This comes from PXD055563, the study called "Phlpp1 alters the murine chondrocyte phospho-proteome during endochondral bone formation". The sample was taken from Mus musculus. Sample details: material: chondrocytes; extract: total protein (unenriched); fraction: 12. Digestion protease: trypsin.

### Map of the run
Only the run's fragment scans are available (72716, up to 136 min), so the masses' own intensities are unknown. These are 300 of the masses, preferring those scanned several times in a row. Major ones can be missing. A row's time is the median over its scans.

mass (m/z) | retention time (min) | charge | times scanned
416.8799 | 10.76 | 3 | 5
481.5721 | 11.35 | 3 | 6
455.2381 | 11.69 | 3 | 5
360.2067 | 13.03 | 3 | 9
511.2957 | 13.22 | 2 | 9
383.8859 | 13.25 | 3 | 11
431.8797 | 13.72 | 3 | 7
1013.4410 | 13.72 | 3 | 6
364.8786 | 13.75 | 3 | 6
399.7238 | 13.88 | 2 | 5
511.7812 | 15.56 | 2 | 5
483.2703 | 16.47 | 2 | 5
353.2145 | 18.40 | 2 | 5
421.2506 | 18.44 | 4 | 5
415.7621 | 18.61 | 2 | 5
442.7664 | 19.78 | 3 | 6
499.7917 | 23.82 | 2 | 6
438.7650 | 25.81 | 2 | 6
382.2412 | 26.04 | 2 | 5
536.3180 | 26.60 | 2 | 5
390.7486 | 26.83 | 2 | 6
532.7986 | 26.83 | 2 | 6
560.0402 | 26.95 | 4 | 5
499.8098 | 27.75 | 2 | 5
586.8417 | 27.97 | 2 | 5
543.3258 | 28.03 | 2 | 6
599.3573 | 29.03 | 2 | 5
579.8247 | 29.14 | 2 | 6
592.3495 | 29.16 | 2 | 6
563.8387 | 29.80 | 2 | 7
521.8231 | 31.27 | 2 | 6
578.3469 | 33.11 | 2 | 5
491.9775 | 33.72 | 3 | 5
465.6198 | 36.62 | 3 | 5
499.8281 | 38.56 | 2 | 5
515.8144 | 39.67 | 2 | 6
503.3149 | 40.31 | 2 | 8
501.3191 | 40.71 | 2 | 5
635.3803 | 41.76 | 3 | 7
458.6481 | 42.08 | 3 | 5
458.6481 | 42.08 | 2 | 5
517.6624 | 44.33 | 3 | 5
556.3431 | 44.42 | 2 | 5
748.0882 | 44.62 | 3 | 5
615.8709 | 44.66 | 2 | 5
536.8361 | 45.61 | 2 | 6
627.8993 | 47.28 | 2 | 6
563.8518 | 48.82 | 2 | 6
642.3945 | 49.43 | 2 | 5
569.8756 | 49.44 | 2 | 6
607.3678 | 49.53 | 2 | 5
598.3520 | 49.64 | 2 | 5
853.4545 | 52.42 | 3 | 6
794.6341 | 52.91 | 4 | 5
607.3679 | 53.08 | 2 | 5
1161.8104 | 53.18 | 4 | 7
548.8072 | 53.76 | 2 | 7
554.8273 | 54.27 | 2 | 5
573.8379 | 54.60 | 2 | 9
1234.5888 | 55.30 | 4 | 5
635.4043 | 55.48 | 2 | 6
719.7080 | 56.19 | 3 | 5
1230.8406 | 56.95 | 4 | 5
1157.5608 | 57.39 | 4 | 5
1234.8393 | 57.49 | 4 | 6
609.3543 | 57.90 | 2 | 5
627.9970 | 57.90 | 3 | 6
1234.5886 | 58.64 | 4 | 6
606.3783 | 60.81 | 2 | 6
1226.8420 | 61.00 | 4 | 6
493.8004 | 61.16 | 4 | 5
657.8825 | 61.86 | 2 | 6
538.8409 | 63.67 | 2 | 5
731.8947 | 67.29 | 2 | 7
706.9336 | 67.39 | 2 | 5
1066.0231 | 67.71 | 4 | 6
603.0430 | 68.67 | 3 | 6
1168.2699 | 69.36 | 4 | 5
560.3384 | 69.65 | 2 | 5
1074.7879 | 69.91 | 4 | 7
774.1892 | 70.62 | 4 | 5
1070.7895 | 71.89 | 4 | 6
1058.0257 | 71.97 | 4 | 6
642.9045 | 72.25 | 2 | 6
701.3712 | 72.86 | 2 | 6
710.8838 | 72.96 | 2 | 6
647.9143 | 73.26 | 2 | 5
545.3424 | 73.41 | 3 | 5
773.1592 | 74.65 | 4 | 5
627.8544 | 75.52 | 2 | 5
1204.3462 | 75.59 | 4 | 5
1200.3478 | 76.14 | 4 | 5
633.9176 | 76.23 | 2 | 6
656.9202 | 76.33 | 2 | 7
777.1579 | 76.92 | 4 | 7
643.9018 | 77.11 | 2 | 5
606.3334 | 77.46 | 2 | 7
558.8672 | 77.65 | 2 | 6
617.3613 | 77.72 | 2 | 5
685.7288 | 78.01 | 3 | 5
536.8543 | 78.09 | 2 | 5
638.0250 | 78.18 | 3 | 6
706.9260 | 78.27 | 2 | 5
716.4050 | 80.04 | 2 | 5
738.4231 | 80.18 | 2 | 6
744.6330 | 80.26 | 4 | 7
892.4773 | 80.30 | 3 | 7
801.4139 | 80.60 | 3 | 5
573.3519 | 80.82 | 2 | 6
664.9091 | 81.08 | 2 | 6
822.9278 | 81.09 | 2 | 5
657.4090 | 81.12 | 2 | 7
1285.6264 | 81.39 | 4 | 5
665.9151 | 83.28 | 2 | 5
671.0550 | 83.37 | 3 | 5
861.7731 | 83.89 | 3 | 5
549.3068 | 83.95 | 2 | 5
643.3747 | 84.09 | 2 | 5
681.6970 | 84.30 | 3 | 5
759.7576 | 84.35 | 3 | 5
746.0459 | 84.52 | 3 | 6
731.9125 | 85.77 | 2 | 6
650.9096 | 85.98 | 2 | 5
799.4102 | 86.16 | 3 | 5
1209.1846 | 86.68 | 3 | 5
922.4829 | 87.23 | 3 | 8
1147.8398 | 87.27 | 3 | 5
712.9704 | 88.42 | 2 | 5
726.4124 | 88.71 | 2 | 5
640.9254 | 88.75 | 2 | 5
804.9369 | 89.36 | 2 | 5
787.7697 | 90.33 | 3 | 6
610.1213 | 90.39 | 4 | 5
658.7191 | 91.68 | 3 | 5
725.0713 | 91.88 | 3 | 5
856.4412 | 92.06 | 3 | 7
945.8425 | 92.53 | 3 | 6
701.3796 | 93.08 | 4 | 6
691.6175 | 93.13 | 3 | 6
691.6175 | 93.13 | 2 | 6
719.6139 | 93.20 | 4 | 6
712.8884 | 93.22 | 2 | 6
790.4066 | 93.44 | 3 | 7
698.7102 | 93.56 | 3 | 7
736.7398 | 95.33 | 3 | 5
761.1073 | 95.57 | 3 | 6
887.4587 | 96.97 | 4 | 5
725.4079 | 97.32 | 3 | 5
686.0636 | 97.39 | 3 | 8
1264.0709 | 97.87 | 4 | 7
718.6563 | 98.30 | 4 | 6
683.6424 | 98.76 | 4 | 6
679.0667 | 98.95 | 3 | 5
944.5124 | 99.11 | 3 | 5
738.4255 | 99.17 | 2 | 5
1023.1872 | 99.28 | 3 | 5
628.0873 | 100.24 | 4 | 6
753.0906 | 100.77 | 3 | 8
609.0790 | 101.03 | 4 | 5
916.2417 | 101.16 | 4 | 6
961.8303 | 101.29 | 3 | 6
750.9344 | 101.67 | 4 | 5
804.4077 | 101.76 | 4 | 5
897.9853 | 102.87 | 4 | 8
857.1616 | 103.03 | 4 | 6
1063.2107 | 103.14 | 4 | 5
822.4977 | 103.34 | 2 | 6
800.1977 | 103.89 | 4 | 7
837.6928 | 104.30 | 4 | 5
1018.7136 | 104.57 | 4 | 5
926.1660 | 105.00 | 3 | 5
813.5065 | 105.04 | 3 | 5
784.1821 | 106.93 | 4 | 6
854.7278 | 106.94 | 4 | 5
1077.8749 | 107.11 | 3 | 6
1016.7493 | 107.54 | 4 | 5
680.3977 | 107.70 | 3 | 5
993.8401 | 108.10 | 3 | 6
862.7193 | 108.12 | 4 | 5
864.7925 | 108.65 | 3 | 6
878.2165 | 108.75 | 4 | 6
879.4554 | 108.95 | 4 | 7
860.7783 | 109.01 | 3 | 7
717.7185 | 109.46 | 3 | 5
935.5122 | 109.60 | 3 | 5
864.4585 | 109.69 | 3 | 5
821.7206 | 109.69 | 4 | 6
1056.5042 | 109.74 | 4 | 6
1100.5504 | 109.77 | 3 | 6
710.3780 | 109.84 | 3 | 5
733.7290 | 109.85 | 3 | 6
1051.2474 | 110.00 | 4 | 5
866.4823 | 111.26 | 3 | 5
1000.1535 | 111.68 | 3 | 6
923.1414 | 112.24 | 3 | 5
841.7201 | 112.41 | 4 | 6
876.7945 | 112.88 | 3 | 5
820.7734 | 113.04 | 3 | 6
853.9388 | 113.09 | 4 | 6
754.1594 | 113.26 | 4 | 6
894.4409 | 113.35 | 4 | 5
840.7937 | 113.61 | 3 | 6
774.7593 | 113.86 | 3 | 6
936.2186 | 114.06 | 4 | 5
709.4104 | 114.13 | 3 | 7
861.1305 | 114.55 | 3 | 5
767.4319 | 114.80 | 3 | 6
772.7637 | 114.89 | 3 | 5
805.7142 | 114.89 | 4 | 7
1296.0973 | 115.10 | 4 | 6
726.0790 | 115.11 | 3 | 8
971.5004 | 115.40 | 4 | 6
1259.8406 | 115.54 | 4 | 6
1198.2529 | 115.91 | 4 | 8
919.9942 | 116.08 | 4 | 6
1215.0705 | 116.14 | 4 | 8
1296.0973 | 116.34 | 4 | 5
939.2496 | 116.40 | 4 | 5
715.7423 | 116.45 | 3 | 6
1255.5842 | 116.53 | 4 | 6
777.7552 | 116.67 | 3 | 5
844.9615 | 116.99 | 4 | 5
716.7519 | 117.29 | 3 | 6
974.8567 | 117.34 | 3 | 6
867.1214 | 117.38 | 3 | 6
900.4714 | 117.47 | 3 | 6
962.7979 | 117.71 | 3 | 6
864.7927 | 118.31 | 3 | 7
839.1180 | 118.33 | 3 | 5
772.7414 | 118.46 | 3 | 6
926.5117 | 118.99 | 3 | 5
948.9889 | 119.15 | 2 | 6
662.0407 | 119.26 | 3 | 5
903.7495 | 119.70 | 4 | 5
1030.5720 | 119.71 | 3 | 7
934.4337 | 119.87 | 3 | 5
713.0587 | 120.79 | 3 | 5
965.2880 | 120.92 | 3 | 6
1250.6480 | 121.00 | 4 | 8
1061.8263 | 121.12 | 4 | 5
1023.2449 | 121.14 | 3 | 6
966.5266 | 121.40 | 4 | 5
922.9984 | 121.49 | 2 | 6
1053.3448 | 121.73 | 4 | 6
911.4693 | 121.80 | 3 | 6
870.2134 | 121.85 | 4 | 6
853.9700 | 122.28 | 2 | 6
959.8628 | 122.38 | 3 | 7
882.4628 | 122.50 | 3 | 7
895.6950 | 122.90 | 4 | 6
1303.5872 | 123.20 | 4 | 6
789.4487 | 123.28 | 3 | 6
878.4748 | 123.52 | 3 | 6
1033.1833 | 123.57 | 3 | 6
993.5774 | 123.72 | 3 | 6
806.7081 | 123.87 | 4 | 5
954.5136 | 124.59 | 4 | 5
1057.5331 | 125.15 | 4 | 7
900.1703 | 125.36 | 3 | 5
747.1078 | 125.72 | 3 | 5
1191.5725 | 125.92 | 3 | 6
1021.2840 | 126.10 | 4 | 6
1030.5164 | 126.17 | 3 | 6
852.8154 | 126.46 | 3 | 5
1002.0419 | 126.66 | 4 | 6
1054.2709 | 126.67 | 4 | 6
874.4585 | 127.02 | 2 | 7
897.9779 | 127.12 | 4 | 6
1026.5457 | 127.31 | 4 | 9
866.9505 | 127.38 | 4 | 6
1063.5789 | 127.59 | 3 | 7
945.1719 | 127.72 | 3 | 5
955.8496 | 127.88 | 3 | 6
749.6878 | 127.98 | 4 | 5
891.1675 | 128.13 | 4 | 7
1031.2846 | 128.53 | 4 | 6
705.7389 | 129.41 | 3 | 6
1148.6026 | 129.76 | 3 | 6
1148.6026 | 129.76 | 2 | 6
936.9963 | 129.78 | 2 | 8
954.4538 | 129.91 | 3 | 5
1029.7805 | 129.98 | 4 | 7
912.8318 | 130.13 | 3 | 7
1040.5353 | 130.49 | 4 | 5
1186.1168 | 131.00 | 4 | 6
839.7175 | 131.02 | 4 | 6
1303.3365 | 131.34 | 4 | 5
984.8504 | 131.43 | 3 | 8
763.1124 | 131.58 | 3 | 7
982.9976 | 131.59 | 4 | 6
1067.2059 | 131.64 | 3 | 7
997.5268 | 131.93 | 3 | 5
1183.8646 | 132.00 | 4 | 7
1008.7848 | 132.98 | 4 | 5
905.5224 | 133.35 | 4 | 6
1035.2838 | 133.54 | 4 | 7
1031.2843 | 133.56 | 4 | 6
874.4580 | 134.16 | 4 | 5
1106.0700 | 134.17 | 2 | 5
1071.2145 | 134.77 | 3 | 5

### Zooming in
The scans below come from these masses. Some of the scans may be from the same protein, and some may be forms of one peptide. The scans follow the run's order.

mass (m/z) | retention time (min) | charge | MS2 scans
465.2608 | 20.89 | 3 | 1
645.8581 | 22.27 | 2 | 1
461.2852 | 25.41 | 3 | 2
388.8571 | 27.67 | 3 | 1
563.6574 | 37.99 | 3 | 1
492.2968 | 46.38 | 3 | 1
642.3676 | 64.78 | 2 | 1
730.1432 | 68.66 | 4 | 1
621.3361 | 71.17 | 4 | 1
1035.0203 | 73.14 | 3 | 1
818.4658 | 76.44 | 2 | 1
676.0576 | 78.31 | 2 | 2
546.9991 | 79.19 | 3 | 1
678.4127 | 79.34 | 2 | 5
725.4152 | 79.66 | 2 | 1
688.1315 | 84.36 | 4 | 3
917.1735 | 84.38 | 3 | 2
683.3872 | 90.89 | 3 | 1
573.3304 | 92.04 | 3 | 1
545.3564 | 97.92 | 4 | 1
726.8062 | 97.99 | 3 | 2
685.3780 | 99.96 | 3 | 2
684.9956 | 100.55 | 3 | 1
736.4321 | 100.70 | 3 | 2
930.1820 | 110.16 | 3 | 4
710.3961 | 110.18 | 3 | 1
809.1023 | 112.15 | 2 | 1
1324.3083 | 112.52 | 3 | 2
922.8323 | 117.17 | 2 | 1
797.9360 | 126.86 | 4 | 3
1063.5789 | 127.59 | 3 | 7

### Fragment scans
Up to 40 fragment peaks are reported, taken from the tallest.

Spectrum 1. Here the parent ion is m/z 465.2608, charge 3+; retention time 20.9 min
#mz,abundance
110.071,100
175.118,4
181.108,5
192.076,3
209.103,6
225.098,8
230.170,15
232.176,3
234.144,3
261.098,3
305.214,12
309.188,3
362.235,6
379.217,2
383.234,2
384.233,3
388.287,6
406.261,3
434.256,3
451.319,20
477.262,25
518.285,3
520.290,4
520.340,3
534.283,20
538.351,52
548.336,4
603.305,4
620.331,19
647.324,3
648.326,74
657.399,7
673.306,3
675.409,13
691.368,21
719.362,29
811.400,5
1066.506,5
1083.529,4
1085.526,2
Interpretation: (+304.21)-GDGNAHSK(+304.21) (confidence 99%)
From: Pumilio homolog 3 (Pum3, Q8BKS9)
Peaks accounted for: imm H (110.071); internal AH-CO (181.108); internal AH (209.103); internal HS (225.098); tag ion (305.214); b1+ (362.235); y1+ (451.319); b2+ (477.262); y2-H2O+ (520.340); b3+ (534.283); y2+ (538.351); a4+ (620.331); b4+ (648.326); y3-H2O+ (657.399); y3+ (675.409); a5+ (691.368); b5+ (719.362)

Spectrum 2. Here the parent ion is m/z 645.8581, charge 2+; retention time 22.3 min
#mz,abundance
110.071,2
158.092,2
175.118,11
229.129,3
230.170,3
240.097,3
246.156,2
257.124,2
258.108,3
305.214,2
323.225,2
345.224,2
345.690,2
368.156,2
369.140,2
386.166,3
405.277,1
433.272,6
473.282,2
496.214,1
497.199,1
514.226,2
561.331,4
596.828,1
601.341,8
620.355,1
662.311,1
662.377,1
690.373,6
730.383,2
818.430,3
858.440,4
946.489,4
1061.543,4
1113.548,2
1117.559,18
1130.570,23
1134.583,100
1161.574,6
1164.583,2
Interpretation: (+304.21)-QQEQQVAR (confidence 99%)
From: Trinucleotide repeat-containing gene 6C protein (Tnrc6c, Q3UHC0)
Peaks accounted for: y1-NH3+ (158.092); y1+ (175.118); y2-NH3+ (229.129); y2+ (246.156); tag ion (305.214); y3+ (345.224); internal QEQ-H2O (368.156); internal QEQ (386.166); a1+ (405.277); b1+ (433.272); y4+ (473.282); internal QEQQ (514.226); b2+ (561.331); y5+ (601.341); a3+ (662.377); b3+ (690.373); y6+ (730.383); b4+ (818.430); y7+ (858.440); b5+ (946.489)

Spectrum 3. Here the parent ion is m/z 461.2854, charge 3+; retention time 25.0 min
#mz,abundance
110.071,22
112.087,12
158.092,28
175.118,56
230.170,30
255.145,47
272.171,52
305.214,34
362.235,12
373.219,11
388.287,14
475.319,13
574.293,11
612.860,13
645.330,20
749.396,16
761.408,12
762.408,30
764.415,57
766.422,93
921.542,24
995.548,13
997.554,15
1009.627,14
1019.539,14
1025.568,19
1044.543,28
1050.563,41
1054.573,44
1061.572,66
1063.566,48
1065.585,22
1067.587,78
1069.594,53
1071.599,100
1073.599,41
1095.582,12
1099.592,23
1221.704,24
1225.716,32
Interpretation: (+304.21)-K(+304.21)ASNTPR (confidence 99%)
From: Ribosomal L1 domain-containing protein 1 (Rsl1d1, Q8BVY0)
Peaks accounted for: imm R-NH3 (112.087); y1-NH3+ (158.092); y1+ (175.118); y2-NH3+ (255.145); y2+ (272.171); tag ion (305.214); y3+ (373.219); y5+ (574.293); y6+ (645.330); b4+ (1009.627)

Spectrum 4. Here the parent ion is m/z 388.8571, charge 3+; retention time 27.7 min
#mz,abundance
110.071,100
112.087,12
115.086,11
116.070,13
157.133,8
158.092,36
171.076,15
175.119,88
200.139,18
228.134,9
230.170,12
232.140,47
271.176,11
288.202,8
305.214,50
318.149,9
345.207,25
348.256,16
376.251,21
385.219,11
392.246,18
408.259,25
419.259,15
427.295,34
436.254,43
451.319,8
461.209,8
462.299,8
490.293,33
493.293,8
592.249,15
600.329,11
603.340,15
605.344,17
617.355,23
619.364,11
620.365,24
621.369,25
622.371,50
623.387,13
Interpretation: (+304.21)-MHMNDGR (confidence 98%)
From: UDP-glucuronic acid decarboxylase 1 (Uxs1, Q91XL3)
Peaks accounted for: imm H (110.071); imm R-NH3 (112.087); y1-NH3+ (158.092); y1+ (175.119); y2+ (232.140); tag ion (305.214); a1+ (408.259); b1+ (436.254); y4+ (461.209); y5+ (592.249)

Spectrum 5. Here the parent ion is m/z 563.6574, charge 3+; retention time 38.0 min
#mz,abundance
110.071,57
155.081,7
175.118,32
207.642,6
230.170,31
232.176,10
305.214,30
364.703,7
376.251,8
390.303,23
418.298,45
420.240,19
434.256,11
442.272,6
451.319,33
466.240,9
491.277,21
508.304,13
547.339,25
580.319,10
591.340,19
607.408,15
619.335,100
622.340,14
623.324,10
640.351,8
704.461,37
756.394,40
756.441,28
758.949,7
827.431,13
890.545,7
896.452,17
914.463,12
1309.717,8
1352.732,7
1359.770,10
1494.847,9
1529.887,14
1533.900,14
Interpretation: (+304.21)-DAQHASAPGVK(+304.21) (confidence 99%)
From: RNA-binding protein 28 (Rbm28, Q8CGC6)
Peaks accounted for: imm H (110.071); internal PG (155.081); tag ion (305.214); b1+ (420.240); y1+ (451.319); b2+ (491.277); a3+ (591.340); y3+ (607.408); b3+ (619.335); y4+ (704.461); b4+ (756.394); b5+ (827.431); b6-H2O+ (896.452); b6+ (914.463)

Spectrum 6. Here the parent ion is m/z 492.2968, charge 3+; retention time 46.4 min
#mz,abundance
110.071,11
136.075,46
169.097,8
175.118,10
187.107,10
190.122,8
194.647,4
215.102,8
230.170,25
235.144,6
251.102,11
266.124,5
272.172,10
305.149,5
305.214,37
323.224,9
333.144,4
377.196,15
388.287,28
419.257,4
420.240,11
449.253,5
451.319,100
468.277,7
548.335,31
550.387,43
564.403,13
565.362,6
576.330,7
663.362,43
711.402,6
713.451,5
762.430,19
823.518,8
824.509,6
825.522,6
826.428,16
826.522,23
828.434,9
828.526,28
Interpretation: VDK(+304.21)DYVK(+304.21) (confidence 95%)
From: Sphingosine-1-phosphate lyase 1 (Sgpl1, Q8R0X7)
Peaks accounted for: imm Y (136.075); a2+ (187.107); b2+ (215.102); tag ion (305.214); y1+ (451.319); y2+ (550.387); internal DK(+304.21)D (663.362); internal K(+304.21)DY (711.402); y3+ (713.451); b4+ (762.430); internal DK(+304.21)DY (826.428)

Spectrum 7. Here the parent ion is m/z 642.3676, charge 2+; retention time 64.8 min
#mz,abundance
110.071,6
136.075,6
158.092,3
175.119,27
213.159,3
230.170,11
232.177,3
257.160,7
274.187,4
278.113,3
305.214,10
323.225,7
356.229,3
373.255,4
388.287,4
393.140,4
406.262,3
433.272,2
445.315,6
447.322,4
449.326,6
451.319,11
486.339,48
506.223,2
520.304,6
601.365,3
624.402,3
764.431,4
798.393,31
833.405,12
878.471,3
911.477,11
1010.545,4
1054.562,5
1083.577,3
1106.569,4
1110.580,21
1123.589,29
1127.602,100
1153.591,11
Interpretation: (+304.21)-TNYDIVVR (confidence 99%)
From: Pumilio homolog 3 (Pum3, Q8BKS9)
Peaks accounted for: imm Y (136.075); y1-NH3+ (158.092); y1+ (175.119); y2-NH3+ (257.160); y2+ (274.187); tag ion (305.214); y3-NH3+ (356.229); y3+ (373.255); internal NYD (393.140); b1+ (406.262); y4+ (486.339); internal NYDI (506.223); b2+ (520.304); y5+ (601.365); y6+ (764.431); b4+ (798.393); y7+ (878.471); b5+ (911.477); b6+ (1010.545)

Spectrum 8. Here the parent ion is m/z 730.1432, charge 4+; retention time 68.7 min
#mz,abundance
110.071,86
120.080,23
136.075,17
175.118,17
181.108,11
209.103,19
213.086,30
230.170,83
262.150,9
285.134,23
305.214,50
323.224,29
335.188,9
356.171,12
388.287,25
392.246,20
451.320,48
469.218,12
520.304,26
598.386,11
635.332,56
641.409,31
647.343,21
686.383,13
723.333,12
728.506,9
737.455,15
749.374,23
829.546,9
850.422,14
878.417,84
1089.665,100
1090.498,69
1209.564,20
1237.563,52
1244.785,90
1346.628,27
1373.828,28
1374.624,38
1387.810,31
Interpretation: (+304.21)-SQN(+0.98)GGEPDFHAVEPYTK(+304.21)K(+304.21) (confidence 99%)
From: Signal transducer and activator of transcription 1 (Stat1, P42225)
Peaks accounted for: imm H (110.071); imm F (120.080); imm Y (136.075); internal HA-CO (181.108); internal HA (209.103); internal PD (213.086); internal FH (285.134); tag ion (305.214); internal FHA (356.171); b1+ (392.246); y1+ (451.320); b2+ (520.304); b3+ (635.332); b11++ (723.333); b5+ (749.374); a6+ (850.422); b6+ (878.417); b8+ (1090.498); a9+ (1209.564); b9+ (1237.563); y5+ (1244.785); a10+ (1346.628); y6+ (1373.828); b10+ (1374.624)

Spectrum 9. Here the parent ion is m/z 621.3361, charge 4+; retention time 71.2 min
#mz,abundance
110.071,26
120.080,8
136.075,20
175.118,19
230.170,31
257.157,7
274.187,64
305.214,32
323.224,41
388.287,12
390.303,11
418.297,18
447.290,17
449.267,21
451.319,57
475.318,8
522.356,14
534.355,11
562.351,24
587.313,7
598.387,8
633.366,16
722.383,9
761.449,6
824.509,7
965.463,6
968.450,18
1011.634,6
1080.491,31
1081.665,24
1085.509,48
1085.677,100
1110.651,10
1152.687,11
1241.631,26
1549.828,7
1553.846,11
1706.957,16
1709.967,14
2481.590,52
Interpretation: no peptide assigned

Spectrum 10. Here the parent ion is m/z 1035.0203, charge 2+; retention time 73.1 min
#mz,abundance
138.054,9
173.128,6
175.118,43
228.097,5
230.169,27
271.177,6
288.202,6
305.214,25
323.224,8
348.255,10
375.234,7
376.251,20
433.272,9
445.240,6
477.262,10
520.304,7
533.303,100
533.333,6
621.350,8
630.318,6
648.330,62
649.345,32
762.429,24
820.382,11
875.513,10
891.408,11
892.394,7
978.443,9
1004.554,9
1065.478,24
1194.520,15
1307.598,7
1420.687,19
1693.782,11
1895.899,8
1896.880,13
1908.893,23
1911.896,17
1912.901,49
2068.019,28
Interpretation: (+304.21)-AGSELLESSAGDDASSLR (confidence 99%)
From: Microtubule-actin cross-linking factor 1, isoforms 1/2/3/4 (Macf1, Q9QXZ0)
Peaks accounted for: y1+ (175.118); y2-NH3+ (271.177); y2+ (288.202); tag ion (305.214); a1+ (348.255); y3+ (375.234); b1+ (376.251); b2+ (433.272); y4-NH3+ (445.240); b3+ (520.304); y5+ (533.303); a4+ (621.350); y6-H2O+ (630.318); y6+ (648.330); b4+ (649.345); b5+ (762.429); y8+ (820.382); b6+ (875.513); y9+ (891.408); y10+ (978.443); b7+ (1004.554); y11+ (1065.478); y12+ (1194.520); y13+ (1307.598); y14+ (1420.687); y17+ (1693.782)

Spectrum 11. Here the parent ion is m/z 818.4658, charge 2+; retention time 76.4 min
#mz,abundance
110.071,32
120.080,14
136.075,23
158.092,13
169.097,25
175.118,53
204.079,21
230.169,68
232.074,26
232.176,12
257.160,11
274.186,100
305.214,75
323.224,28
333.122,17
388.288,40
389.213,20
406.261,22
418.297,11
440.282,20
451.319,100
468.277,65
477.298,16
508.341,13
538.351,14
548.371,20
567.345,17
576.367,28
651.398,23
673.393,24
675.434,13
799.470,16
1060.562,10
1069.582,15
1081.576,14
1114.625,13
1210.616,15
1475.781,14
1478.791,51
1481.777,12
Interpretation: (+304.21)-TAVVVGTVTDDVR (confidence 99%)
From: Large ribosomal subunit protein eL18 (Rpl18, P35980)
Peaks accounted for: y1-NH3+ (158.092); y1+ (175.118); y2-NH3+ (257.160); y2+ (274.186); tag ion (305.214); y3+ (389.213); b1+ (406.261); b2+ (477.298); a3+ (548.371); b3+ (576.367); b4+ (675.434); y10+ (1060.562)

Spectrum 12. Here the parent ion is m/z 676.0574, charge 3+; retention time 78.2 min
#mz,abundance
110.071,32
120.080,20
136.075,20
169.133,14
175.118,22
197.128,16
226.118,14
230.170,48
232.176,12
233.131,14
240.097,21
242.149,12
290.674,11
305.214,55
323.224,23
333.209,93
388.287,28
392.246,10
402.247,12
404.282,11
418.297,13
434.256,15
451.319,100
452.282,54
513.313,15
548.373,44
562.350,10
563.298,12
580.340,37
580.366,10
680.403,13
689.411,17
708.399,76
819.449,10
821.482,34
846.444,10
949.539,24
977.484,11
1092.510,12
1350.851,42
Interpretation: (+304.21)-FQQLQLQQQEK(+304.21) (confidence 99%)
From: Microtubule-actin cross-linking factor 1, isoforms 1/2/3/4 (Macf1, Q9QXZ0)
Peaks accounted for: imm F (120.080); tag ion (305.214); y1+ (451.319); b1+ (452.282); y2-H2O+ (562.350); b2+ (580.340); y2+ (580.366); a3+ (680.403); b3+ (708.399); y4-NH3+ (819.449); b4+ (821.482); b5+ (949.539)

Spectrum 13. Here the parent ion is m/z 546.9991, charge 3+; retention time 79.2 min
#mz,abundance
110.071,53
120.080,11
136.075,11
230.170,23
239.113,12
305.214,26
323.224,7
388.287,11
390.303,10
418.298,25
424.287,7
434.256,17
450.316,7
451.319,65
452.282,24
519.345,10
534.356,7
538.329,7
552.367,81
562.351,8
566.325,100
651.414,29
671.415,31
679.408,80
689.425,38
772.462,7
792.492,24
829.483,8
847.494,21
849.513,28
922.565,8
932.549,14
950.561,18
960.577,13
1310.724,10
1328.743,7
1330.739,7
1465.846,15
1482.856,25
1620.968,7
Interpretation: (+304.21)-FNILGTHTK(+304.21) (confidence 99%)
From: Signal transducer and activator of transcription 1 (Stat1, P42225)
Peaks accounted for: imm H (110.071); imm F (120.080); internal TH (239.113); tag ion (305.214); a1+ (424.287); y1+ (451.319); b1+ (452.282); y2-H2O+ (534.356); a2+ (538.329); y2+ (552.367); b2+ (566.325); a3+ (651.414); y3-H2O+ (671.415); b3+ (679.408); y3+ (689.425); y4-H2O+ (772.462); b4+ (792.492); y5-H2O+ (829.483); y5+ (847.494); b5+ (849.513); a6+ (922.565); b6-H2O+ (932.549); b6+ (950.561); y6+ (960.577)

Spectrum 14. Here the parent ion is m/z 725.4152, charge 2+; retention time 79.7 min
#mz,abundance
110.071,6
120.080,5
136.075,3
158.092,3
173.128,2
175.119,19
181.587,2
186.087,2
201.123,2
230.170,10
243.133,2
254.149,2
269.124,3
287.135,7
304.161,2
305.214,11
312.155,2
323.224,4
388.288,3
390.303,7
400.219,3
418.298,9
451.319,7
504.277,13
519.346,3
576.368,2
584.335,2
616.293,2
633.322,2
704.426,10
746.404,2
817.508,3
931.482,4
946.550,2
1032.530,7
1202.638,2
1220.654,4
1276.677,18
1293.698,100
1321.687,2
Interpretation: (+304.21)-ITGQLESLER (confidence 99%)
From: Microtubule-actin cross-linking factor 1, isoforms 1/2/3/4 (Macf1, Q9QXZ0)
Peaks accounted for: y1-NH3+ (158.092); y1+ (175.119); y2-NH3+ (287.135); y2+ (304.161); tag ion (305.214); a1+ (390.303); y3-NH3+ (400.219); b1+ (418.298); y4+ (504.277); b2+ (519.346); b3+ (576.368); y5-NH3+ (616.293); y5+ (633.322); b4+ (704.426); y6+ (746.404); b5+ (817.508); y8+ (931.482); b6+ (946.550); y9+ (1032.530)

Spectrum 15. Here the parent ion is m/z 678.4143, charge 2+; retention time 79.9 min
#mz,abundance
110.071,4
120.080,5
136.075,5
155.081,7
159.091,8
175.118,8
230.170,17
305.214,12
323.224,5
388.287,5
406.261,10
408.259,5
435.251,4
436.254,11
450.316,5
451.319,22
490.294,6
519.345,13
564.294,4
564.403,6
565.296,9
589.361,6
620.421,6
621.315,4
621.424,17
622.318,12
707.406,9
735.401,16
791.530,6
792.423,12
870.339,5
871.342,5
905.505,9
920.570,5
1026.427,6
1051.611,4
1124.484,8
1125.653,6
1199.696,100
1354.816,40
Interpretation: (+304.21)-MEGIGLK(+304.21) (confidence 99%)
From: PRA1 family protein 3 (Arl6ip5, Q8R5J9)
Peaks accounted for: tag ion (305.214); a1+ (408.259); b1+ (436.254); y1+ (451.319); y2+ (564.403); b2+ (565.296); y3+ (621.424); b3+ (622.318); a4+ (707.406); b4+ (735.401); y5+ (791.530); b5+ (792.423); b6+ (905.505); y6+ (920.570)

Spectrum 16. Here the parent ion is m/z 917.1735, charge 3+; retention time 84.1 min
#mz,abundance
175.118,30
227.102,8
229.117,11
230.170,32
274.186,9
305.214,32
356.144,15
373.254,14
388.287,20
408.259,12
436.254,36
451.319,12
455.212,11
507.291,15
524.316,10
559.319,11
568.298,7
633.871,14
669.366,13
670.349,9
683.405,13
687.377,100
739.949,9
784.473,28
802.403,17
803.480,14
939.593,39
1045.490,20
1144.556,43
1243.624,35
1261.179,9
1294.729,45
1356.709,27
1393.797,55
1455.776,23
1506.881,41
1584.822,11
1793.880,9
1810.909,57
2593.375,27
Interpretation: (+304.21)-MAK(+304.21)PEEVLVVENDQGEVVR (confidence 99%)
From: Exportin-1 (Xpo1, Q6P5F9)
Peaks accounted for: y1+ (175.118); internal PE (227.102); internal EV (229.117); y2+ (274.186); tag ion (305.214); internal PEE (356.144); y3+ (373.254); a1+ (408.259); b1+ (436.254); internal PEEV (455.212); b2+ (507.291); y5+ (559.319); internal PEEVL (568.298); y6-H2O+ (669.366); y6-NH3+ (670.349); y6+ (687.377); y7+ (802.403); b9++ (803.480); b3+ (939.593); y9+ (1045.490); y10+ (1144.556); y11+ (1243.624); b6+ (1294.729); y12+ (1356.709); b7+ (1393.797); y13+ (1455.776); b8+ (1506.881); y14+ (1584.822); y16-NH3+ (1793.880); y16+ (1810.909)

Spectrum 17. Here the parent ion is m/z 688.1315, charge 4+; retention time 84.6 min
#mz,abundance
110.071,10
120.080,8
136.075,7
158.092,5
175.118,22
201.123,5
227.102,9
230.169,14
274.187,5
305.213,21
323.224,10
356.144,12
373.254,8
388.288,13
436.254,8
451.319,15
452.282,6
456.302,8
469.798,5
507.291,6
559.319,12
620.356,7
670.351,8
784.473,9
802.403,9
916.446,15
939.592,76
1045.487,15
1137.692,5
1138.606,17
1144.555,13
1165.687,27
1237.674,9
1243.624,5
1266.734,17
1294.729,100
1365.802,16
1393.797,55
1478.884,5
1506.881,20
The same neutral mass as scan 16, in a different charge state and at about the same time. The peaks in common include that scan's y1+, y2+, y3+, y5+, y7+, y9+, y10+ and y11+.
Interpretation: (+304.21)-MAK(+304.21)PEEVLVVENDQGEVVR (confidence 99%)
From: Exportin-1 (Xpo1, Q6P5F9)
Peaks accounted for: y1-NH3+ (158.092); y1+ (175.118); internal PE (227.102); y2+ (274.187); tag ion (305.213); internal PEE (356.144); y3+ (373.254); b1+ (436.254); b2+ (507.291); y5+ (559.319); y6-NH3+ (670.351); y7+ (802.403); y8+ (916.446); b3+ (939.592); y9+ (1045.487); a5+ (1137.692); y10+ (1144.555); b5+ (1165.687); y11+ (1243.624); a6+ (1266.734); b6+ (1294.729); a7+ (1365.802); b7+ (1393.797); a8+ (1478.884); b8+ (1506.881)

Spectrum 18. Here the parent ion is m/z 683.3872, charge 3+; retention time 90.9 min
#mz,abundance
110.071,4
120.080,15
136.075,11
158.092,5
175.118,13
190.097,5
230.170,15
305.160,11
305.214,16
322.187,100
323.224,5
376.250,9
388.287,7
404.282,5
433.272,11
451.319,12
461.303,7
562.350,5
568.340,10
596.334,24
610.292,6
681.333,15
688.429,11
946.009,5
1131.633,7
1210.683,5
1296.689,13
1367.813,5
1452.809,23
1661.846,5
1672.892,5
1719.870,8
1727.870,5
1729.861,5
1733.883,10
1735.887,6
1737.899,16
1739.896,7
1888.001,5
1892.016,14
Interpretation: (+304.21)-AGYPLEK(+304.21)PFDFR (confidence 99%)
From: Sphingosine-1-phosphate lyase 1 (Sgpl1, Q8R0X7)
Peaks accounted for: imm F (120.080); imm Y (136.075); y1-NH3+ (158.092); y1+ (175.118); y2-NH3+ (305.160); tag ion (305.214); y2+ (322.187); b1+ (376.250); b2+ (433.272); internal EK(+304.21) (562.350); a3+ (568.340); b3+ (596.334); y5+ (681.333); b7+ (1367.813); y9+ (1452.809); y11+ (1672.892)

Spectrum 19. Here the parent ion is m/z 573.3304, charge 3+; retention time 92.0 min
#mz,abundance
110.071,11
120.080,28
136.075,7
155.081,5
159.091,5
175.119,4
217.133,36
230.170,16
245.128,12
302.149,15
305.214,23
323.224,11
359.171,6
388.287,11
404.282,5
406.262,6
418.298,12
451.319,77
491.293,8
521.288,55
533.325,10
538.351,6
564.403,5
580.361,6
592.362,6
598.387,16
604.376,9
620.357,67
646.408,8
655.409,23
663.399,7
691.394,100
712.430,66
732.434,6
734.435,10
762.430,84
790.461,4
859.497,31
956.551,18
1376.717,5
Interpretation: (+304.21)-TDVAAPFGGFK(+304.21) (confidence 99%)
From: Cytosolic 10-formyltetrahydrofolate dehydrogenase (Aldh1l1, Q8R0Y6)
Peaks accounted for: imm F (120.080); internal PF-CO (217.133); internal PF (245.128); internal PFG (302.149); tag ion (305.214); internal PFGG (359.171); b1+ (406.262); y1+ (451.319); b2+ (521.288); a3+ (592.362); y2+ (598.387); b3+ (620.357); y3+ (655.409); a4+ (663.399); b4+ (691.394); y4+ (712.430); a5+ (734.435); b5+ (762.430); y6+ (956.551)

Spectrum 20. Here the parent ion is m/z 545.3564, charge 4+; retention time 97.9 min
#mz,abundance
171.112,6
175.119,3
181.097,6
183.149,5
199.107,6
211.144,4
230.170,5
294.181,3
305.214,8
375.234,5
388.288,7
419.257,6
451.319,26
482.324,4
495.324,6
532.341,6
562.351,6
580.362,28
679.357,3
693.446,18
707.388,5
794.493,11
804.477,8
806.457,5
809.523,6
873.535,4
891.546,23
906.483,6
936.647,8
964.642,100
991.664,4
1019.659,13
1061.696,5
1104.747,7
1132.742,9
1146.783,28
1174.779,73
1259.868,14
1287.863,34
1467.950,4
Interpretation: (+304.21)-GGLK(+304.21)PLIPTLEK(+304.21) (confidence 99%)
From: Pumilio homolog 3 (Pum3, Q8BKS9)
Peaks accounted for: internal GL (171.112); internal PT-H2O (181.097); internal PL-CO (183.149); internal PT (199.107); internal PL (211.144); tag ion (305.214); b2+ (419.257); y1+ (451.319); b3+ (532.341); y2-H2O+ (562.351); y2+ (580.362); y3+ (693.446); y4+ (794.493); y5-H2O+ (873.535); y5+ (891.546); a4+ (936.647); b4+ (964.642); b5+ (1061.696); a6+ (1146.783); b6+ (1174.779); a7+ (1259.868); b7+ (1287.863); b9-H2O+ (1467.950)

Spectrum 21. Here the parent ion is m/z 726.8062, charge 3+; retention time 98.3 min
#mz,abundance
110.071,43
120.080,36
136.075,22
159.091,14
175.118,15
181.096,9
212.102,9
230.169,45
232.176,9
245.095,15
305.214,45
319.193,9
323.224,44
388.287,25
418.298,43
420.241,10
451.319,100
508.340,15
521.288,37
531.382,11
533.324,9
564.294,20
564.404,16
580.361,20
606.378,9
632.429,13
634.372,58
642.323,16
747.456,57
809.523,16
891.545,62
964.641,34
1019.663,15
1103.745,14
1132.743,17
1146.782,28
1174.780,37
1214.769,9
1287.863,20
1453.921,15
The same neutral mass as scan 20, in a different charge state and at about the same time. The peaks in common include scan 20's b4+, b6+, b7+, y1+, y2+ and y5+.
Interpretation: (+304.21)-GGLK(+304.21)PLIPTLEK(+304.21) (confidence 90%)
From: Pumilio homolog 3 (Pum3, Q8BKS9)
Peaks accounted for: tag ion (305.214); y1+ (451.319); y2+ (580.361); y5+ (891.545); b4+ (964.641); a6+ (1146.782); b6+ (1174.780); y8+ (1214.769); b7+ (1287.863)

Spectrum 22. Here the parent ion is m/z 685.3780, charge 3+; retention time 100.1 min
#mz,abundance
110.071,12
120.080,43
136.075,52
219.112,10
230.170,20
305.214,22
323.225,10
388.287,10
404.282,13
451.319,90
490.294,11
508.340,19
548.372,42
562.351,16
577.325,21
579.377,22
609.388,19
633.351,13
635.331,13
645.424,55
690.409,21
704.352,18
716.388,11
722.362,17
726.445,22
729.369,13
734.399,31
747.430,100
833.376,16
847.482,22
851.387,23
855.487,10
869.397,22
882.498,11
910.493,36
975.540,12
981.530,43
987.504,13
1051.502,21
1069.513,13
Interpretation: (+304.21)-GQSLGYAFAEFQK(+304.21) (confidence 99%)
From: RNA-binding protein 28 (Rbm28, Q8CGC6)
Peaks accounted for: imm F (120.080); imm Y (136.075); internal AF (219.112); tag ion (305.214); y1+ (451.319); b2+ (490.294); y2-NH3+ (562.351); b3+ (577.325); y2+ (579.377); b4+ (690.409); y3+ (726.445); b5+ (747.430); y4+ (855.487); a6+ (882.498); b6+ (910.493); b7+ (981.530)

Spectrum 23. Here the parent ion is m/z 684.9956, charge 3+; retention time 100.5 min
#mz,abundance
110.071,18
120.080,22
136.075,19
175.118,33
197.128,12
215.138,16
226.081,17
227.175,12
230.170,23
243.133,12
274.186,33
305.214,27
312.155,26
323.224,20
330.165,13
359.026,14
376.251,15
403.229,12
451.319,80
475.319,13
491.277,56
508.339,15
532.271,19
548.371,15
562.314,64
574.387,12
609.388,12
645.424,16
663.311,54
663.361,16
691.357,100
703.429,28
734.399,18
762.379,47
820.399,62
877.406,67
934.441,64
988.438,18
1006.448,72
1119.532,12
Interpretation: (+304.21)-ADAEENLEDVMEEVR (confidence 99%)
From: G-protein coupled receptor-associated protein LMBRD2 (Lmbrd2, Q8C561)
Peaks accounted for: y1+ (175.118); internal LE-CO (215.138); internal LE (243.133); y2+ (274.186); tag ion (305.214); b1+ (376.251); y3+ (403.229); b2+ (491.277); y4+ (532.271); b3+ (562.314); y5+ (663.311); a4+ (663.361); b4+ (691.357); y6+ (762.379); b5+ (820.399); y7+ (877.406); b6+ (934.441); y8-H2O+ (988.438); y8+ (1006.448); y9+ (1119.532)

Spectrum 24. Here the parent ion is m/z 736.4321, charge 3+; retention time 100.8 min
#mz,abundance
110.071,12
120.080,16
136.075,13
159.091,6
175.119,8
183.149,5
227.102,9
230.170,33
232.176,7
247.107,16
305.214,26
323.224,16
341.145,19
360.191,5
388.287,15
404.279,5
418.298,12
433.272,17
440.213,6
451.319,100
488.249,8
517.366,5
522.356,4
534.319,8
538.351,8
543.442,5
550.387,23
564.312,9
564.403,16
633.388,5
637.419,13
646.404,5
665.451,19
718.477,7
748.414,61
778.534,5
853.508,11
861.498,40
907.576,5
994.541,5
Interpretation: (+304.21)-QTVDIPENVEITLK(+304.21) (confidence 99%)
From: Large ribosomal subunit protein uL6 (Rpl9, P51410)
Peaks accounted for: internal PE (227.102); tag ion (305.214); internal PEN (341.145); b1+ (433.272); internal PENV (440.213); y1+ (451.319); b2+ (534.319); y2+ (564.403); b3+ (633.388); y3+ (665.451); b4+ (748.414); y4+ (778.534); b5+ (861.498); y5+ (907.576)

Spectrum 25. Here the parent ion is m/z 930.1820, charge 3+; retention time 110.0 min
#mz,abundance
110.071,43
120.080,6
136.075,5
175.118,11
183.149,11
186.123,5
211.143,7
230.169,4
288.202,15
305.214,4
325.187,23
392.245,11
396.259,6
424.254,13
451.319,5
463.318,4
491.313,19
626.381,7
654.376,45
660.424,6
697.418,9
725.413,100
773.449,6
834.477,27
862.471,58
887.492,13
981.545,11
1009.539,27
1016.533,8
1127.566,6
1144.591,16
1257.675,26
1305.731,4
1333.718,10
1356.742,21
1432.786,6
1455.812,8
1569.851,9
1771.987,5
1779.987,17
Interpretation: (+304.21)-SVYAHFPINVVIQENGSLVEIR (confidence 99%)
From: Large ribosomal subunit protein uL6 (Rpl9, P51410)
Peaks accounted for: imm H (110.071); imm F (120.080); imm Y (136.075); y1+ (175.118); internal PI-CO (183.149); internal PI (211.143); y2+ (288.202); tag ion (305.214); internal PIN (325.187); b1+ (392.245); internal PINV (424.254); a2+ (463.318); b2+ (491.313); a3+ (626.381); b3+ (654.376); a4+ (697.418); b4+ (725.413); y7+ (773.449); a5+ (834.477); b5+ (862.471); y8+ (887.492); a6+ (981.545); b6+ (1009.539); y9+ (1016.533); y10-NH3+ (1127.566); y10+ (1144.591); y11+ (1257.675); a9+ (1305.731); b9+ (1333.718); y12+ (1356.742); b10+ (1432.786); y13+ (1455.812); y14+ (1569.851); y16+ (1779.987)

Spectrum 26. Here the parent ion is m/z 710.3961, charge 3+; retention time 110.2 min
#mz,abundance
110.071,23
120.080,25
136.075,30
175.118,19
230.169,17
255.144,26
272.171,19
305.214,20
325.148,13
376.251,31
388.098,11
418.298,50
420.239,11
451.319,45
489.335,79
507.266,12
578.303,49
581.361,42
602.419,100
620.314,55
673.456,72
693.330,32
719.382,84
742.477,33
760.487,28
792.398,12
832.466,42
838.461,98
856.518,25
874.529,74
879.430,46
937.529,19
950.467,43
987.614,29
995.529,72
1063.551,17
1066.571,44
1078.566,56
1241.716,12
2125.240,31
Interpretation: (+304.21)-AIIASNIM(+15.99)YIVGQYPR (confidence 99%)
From: Exportin-1 (Xpo1, Q6P5F9)
Peaks accounted for: imm Y (136.075); y1+ (175.118); y2-NH3+ (255.144); y2+ (272.171); tag ion (305.214); b1+ (376.251); b2+ (489.335); b3+ (602.419); y5+ (620.314); b4+ (673.456); y6+ (719.382); b5-H2O+ (742.477); b5+ (760.487); y7+ (832.466); b6-H2O+ (856.518); b6+ (874.529); b7+ (987.614); y8+ (995.529); y9-CH4SO+ (1078.566)
Likely also present: (+304.21)-LYQEVEIASVDAFQGR [z=3] - y4+ (507.266); y5+ (578.303); b2+ (581.361); y6+ (693.330); y7+ (792.398); b4+ (838.461); y8+ (879.430); b5+ (937.529); y9+ (950.467); y10+ (1063.551); b6+ (1066.571)

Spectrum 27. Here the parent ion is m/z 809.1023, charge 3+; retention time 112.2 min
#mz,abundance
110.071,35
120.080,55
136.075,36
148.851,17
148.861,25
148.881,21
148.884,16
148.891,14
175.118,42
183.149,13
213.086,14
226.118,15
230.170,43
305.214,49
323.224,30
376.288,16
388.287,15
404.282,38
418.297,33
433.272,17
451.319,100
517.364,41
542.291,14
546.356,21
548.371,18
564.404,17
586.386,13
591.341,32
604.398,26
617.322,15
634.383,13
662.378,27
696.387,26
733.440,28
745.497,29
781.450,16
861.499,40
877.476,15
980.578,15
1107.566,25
Interpretation: (+304.21)-VLSEQLSQQTELFAEIER with an M+1 precursor (confidence 98%)
From: Microtubule-actin cross-linking factor 1, isoforms 1/2/3/4 (Macf1, Q9QXZ0)
Peaks accounted for: imm F (120.080); y1+ (175.118); tag ion (305.214); a1+ (376.288); b1+ (404.282); b2+ (517.364); b3-H2O+ (586.386); b3+ (604.398); y5+ (617.322); b4+ (733.440); b5+ (861.499); y7+ (877.476); y9+ (1107.566)

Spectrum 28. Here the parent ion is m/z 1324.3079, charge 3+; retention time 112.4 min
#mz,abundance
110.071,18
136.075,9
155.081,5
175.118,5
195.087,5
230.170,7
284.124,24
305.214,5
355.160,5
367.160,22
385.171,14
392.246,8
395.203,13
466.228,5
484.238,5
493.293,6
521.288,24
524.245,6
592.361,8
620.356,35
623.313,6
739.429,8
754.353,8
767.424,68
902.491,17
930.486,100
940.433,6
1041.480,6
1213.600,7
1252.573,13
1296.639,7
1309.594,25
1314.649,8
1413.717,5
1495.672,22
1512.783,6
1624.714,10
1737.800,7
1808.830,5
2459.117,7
Interpretation: (+304.21)-SEVFYPGETVVHGPGEATALEWGPNTWMVEYGR with an M+1 precursor (confidence 99%)
From: Sigma non-opioid intracellular receptor 1 (Sigmar1, O55242)
Peaks accounted for: imm H (110.071); imm Y (136.075); internal PG (155.081); y1+ (175.118); internal HG (195.087); internal PGE (284.124); tag ion (305.214); internal PGEA (355.160); internal PGET (385.171); b1+ (392.246); y3+ (395.203); internal PGETV (484.238); a2+ (493.293); b2+ (521.288); y4+ (524.245); a3+ (592.361); b3+ (620.356); y5+ (623.313); a4+ (739.429); y6+ (754.353); b4+ (767.424); a5+ (902.491); b5+ (930.486); y7+ (940.433); y8+ (1041.480); b8+ (1213.600); y10+ (1252.573); b9-H2O+ (1296.639); y11+ (1309.594); b9+ (1314.649); b10+ (1413.717); y12+ (1495.672); b11+ (1512.783); y13+ (1624.714); y14+ (1737.800); y15+ (1808.830)

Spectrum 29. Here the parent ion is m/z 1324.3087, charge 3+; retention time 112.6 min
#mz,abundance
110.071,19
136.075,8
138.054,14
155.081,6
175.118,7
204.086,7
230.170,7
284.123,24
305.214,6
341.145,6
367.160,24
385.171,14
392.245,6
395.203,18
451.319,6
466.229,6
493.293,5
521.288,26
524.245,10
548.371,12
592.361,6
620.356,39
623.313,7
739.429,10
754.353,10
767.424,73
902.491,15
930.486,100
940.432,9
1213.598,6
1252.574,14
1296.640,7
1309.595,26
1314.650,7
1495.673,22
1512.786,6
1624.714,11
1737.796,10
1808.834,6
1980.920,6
Interpretation: (+304.21)-SEVFYPGETVVHGPGEATALEWGPNTWMVEYGR with an M+1 precursor (confidence 99%)
From: Sigma non-opioid intracellular receptor 1 (Sigmar1, O55242)
Peaks accounted for: imm H (110.071); imm Y (136.075); internal PG (155.081); y1+ (175.118); internal PGE (284.123); tag ion (305.214); internal GPGE (341.145); internal PGET (385.171); b1+ (392.245); y3+ (395.203); a2+ (493.293); b2+ (521.288); y4+ (524.245); a3+ (592.361); b3+ (620.356); y5+ (623.313); a4+ (739.429); y6+ (754.353); b4+ (767.424); a5+ (902.491); b5+ (930.486); y7+ (940.432); b8+ (1213.598); y10+ (1252.574); b9-H2O+ (1296.640); y11+ (1309.595); b9+ (1314.650); y12+ (1495.673); b11+ (1512.786); y13+ (1624.714); y14+ (1737.796); y15+ (1808.834); y17+ (1980.920)

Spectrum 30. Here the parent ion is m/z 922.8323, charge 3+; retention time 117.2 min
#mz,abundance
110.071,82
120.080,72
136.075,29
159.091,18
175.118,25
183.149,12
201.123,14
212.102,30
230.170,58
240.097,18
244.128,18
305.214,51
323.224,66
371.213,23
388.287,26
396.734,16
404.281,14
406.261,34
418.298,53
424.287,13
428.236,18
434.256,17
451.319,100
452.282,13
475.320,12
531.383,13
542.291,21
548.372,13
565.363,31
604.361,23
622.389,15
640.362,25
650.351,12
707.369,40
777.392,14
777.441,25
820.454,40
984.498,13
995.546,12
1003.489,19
Interpretation: (+304.21)-TPM(+15.99)GIILDALEQQEDNINK(+304.21) (confidence 90%)
From: PRA1 family protein 3 (Arl6ip5, Q8R5J9)
Peaks accounted for: tag ion (305.214); b1+ (406.261); y1+ (451.319); a2+ (475.320); y2+ (565.363); b3+ (650.351); b4+ (707.369); b5+ (820.454)

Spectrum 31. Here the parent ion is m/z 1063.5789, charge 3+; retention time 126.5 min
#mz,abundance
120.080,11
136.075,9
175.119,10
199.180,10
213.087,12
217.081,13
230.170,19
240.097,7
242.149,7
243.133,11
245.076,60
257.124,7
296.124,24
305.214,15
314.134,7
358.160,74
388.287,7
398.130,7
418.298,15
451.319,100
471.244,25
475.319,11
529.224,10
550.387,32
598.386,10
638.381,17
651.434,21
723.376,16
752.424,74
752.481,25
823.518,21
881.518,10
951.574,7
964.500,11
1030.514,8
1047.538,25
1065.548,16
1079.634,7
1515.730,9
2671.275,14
Interpretation: DELILEGNDIELVSNSAALIQQATTVK(+304.21) (confidence 90%)
From: Large ribosomal subunit protein uL6 (Rpl9, P51410)
Peaks accounted for: a2+ (217.081); internal IQ (242.149); internal EL (243.133); b2+ (245.076); internal QQ (257.124); tag ion (305.214); b3+ (358.160); y1+ (451.319); b4+ (471.244); y2+ (550.387); y3+ (651.434); y4+ (752.481); y5+ (823.518); y6+ (951.574); y7+ (1079.634)

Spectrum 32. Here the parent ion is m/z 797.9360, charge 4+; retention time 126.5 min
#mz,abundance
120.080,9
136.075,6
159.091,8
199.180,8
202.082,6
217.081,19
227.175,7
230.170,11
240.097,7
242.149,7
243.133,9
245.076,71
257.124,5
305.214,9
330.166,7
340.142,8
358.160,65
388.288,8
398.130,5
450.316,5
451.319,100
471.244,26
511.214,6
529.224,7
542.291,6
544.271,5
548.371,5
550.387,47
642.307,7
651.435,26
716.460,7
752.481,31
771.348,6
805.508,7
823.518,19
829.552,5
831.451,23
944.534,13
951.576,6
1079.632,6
Same neutral mass as scan 31, at another charge and at about the same time. The peaks in common include scan 31's b4+, y1+, y2+, y3+, y4+, y5+, y6+ and y7+.
Interpretation: DELILEGNDIELVSNSAALIQQATTVK(+304.21) (confidence 90%)
From: Large ribosomal subunit protein uL6 (Rpl9, P51410)
Peaks accounted for: internal LI-CO (199.180); internal SN (202.082); a2+ (217.081); internal LI (227.175); internal IQ (242.149); internal EL (243.133); b2+ (245.076); internal QQ (257.124); tag ion (305.214); a3+ (330.166); b3+ (358.160); y1+ (451.319); b4+ (471.244); y2+ (550.387); y3+ (651.435); y4+ (752.481); y5-H2O+ (805.508); y5+ (823.518); y6+ (951.576); y7+ (1079.632)

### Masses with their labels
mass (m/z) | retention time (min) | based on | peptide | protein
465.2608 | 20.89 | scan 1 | (+304.21)-GDGNAHSK(+304.21) | Pum3
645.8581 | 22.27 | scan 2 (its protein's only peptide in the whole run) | (+304.21)-QQEQQVAR | Tnrc6c (rests on one peptide)
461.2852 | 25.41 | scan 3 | (+304.21)-K(+304.21)ASNTPR | Rsl1d1
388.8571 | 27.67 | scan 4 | (+304.21)-MHMNDGR | Uxs1
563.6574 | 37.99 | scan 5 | (+304.21)-DAQHASAPGVK(+304.21) | Rbm28
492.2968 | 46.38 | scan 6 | VDK(+304.21)DYVK(+304.21) | Sgpl1
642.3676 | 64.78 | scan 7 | (+304.21)-TNYDIVVR | Pum3
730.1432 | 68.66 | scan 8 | (+304.21)-SQN(+0.98)GGEPDFHAVEPYTK(+304.21)K(+304.21) | Stat1
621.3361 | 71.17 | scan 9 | unknown | -
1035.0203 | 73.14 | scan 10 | (+304.21)-AGSELLESSAGDDASSLR | Macf1
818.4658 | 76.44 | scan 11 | (+304.21)-TAVVVGTVTDDVR | Rpl18
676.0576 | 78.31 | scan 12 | (+304.21)-FQQLQLQQQEK(+304.21) | Macf1
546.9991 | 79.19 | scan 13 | (+304.21)-FNILGTHTK(+304.21) | Stat1
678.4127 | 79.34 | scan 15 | (+304.21)-MEGIGLK(+304.21) | Arl6ip5
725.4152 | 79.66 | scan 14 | (+304.21)-ITGQLESLER | Macf1
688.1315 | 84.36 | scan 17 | (+304.21)-MAK(+304.21)PEEVLVVENDQGEVVR | Xpo1
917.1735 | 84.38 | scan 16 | (+304.21)-MAK(+304.21)PEEVLVVENDQGEVVR | Xpo1
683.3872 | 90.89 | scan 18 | (+304.21)-AGYPLEK(+304.21)PFDFR | Sgpl1
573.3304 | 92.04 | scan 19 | (+304.21)-TDVAAPFGGFK(+304.21) | Aldh1l1
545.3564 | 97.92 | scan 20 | (+304.21)-GGLK(+304.21)PLIPTLEK(+304.21) | Pum3
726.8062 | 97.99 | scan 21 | (+304.21)-GGLK(+304.21)PLIPTLEK(+304.21) | Pum3
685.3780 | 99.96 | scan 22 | (+304.21)-GQSLGYAFAEFQK(+304.21) | Rbm28
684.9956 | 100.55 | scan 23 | (+304.21)-ADAEENLEDVMEEVR | Lmbrd2
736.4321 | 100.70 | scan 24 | (+304.21)-QTVDIPENVEITLK(+304.21) | Rpl9
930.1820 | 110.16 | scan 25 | (+304.21)-SVYAHFPINVVIQENGSLVEIR | Rpl9
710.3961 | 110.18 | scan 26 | (+304.21)-AIIASNIM(+15.99)YIVGQYPR | Xpo1
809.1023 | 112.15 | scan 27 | (+304.21)-VLSEQLSQQTELFAEIER with an M+1 precursor | Macf1
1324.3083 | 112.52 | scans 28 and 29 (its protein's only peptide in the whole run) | (+304.21)-SEVFYPGETVVHGPGEATALEWGPNTWMVEYGR with an M+1 precursor | Sigmar1 (rests on one peptide)
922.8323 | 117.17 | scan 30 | (+304.21)-TPM(+15.99)GIILDALEQQEDNINK(+304.21) | Arl6ip5
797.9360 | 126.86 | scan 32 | DELILEGNDIELVSNSAALIQQATTVK(+304.21) | Rpl9
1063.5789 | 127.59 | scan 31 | DELILEGNDIELVSNSAALIQQATTVK(+304.21) | Rpl9

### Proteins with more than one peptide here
- Scans 1, 7, 20 and 21: 3 peptides of Pumilio homolog 3 (Pum3, Q8BKS9). These scans cover residues 129-136, 464-471 and 619-630 of its 647 residues.
- Scans 5 and 22: 2 peptides of RNA-binding protein 28 (Rbm28, Q8CGC6). These scans cover residues 197-207 and 527-539 of its 750 residues.
- Scans 6 and 18: 2 peptides of Sphingosine-1-phosphate lyase 1 (Sgpl1, Q8R0X7). These scans cover residues 108-114 and 329-340 of its 568 residues.
- Scans 8 and 13: 2 peptides of Signal transducer and activator of transcription 1 (Stat1, P42225). These scans cover residues 380-388 and 620-637 of its 749 residues.
- Scans 10, 12, 14 and 27: 4 peptides of Microtubule-actin cross-linking factor 1, isoforms 1/2/3/4 (Macf1, Q9QXZ0). These scans cover residues 1311-1328, 4164-4174, 5382-5391 and 6242-6259 of its 7354 residues.
- Scans 15 and 30: 2 peptides of PRA1 family protein 3 (Arl6ip5, Q8R5J9). These scans cover residues 152-158 and 160-178 of its 188 residues.
- Scans 16, 17 and 26: 2 peptides of Exportin-1 (Xpo1, Q6P5F9). These scans cover residues 424-442 and 538-553 of its 1071 residues.
- Scans 24, 25, 31 and 32: 3 peptides of Large ribosomal subunit protein uL6 (Rpl9, P51410). These scans cover residues 8-21, 94-115 and 142-168 of its 192 residues.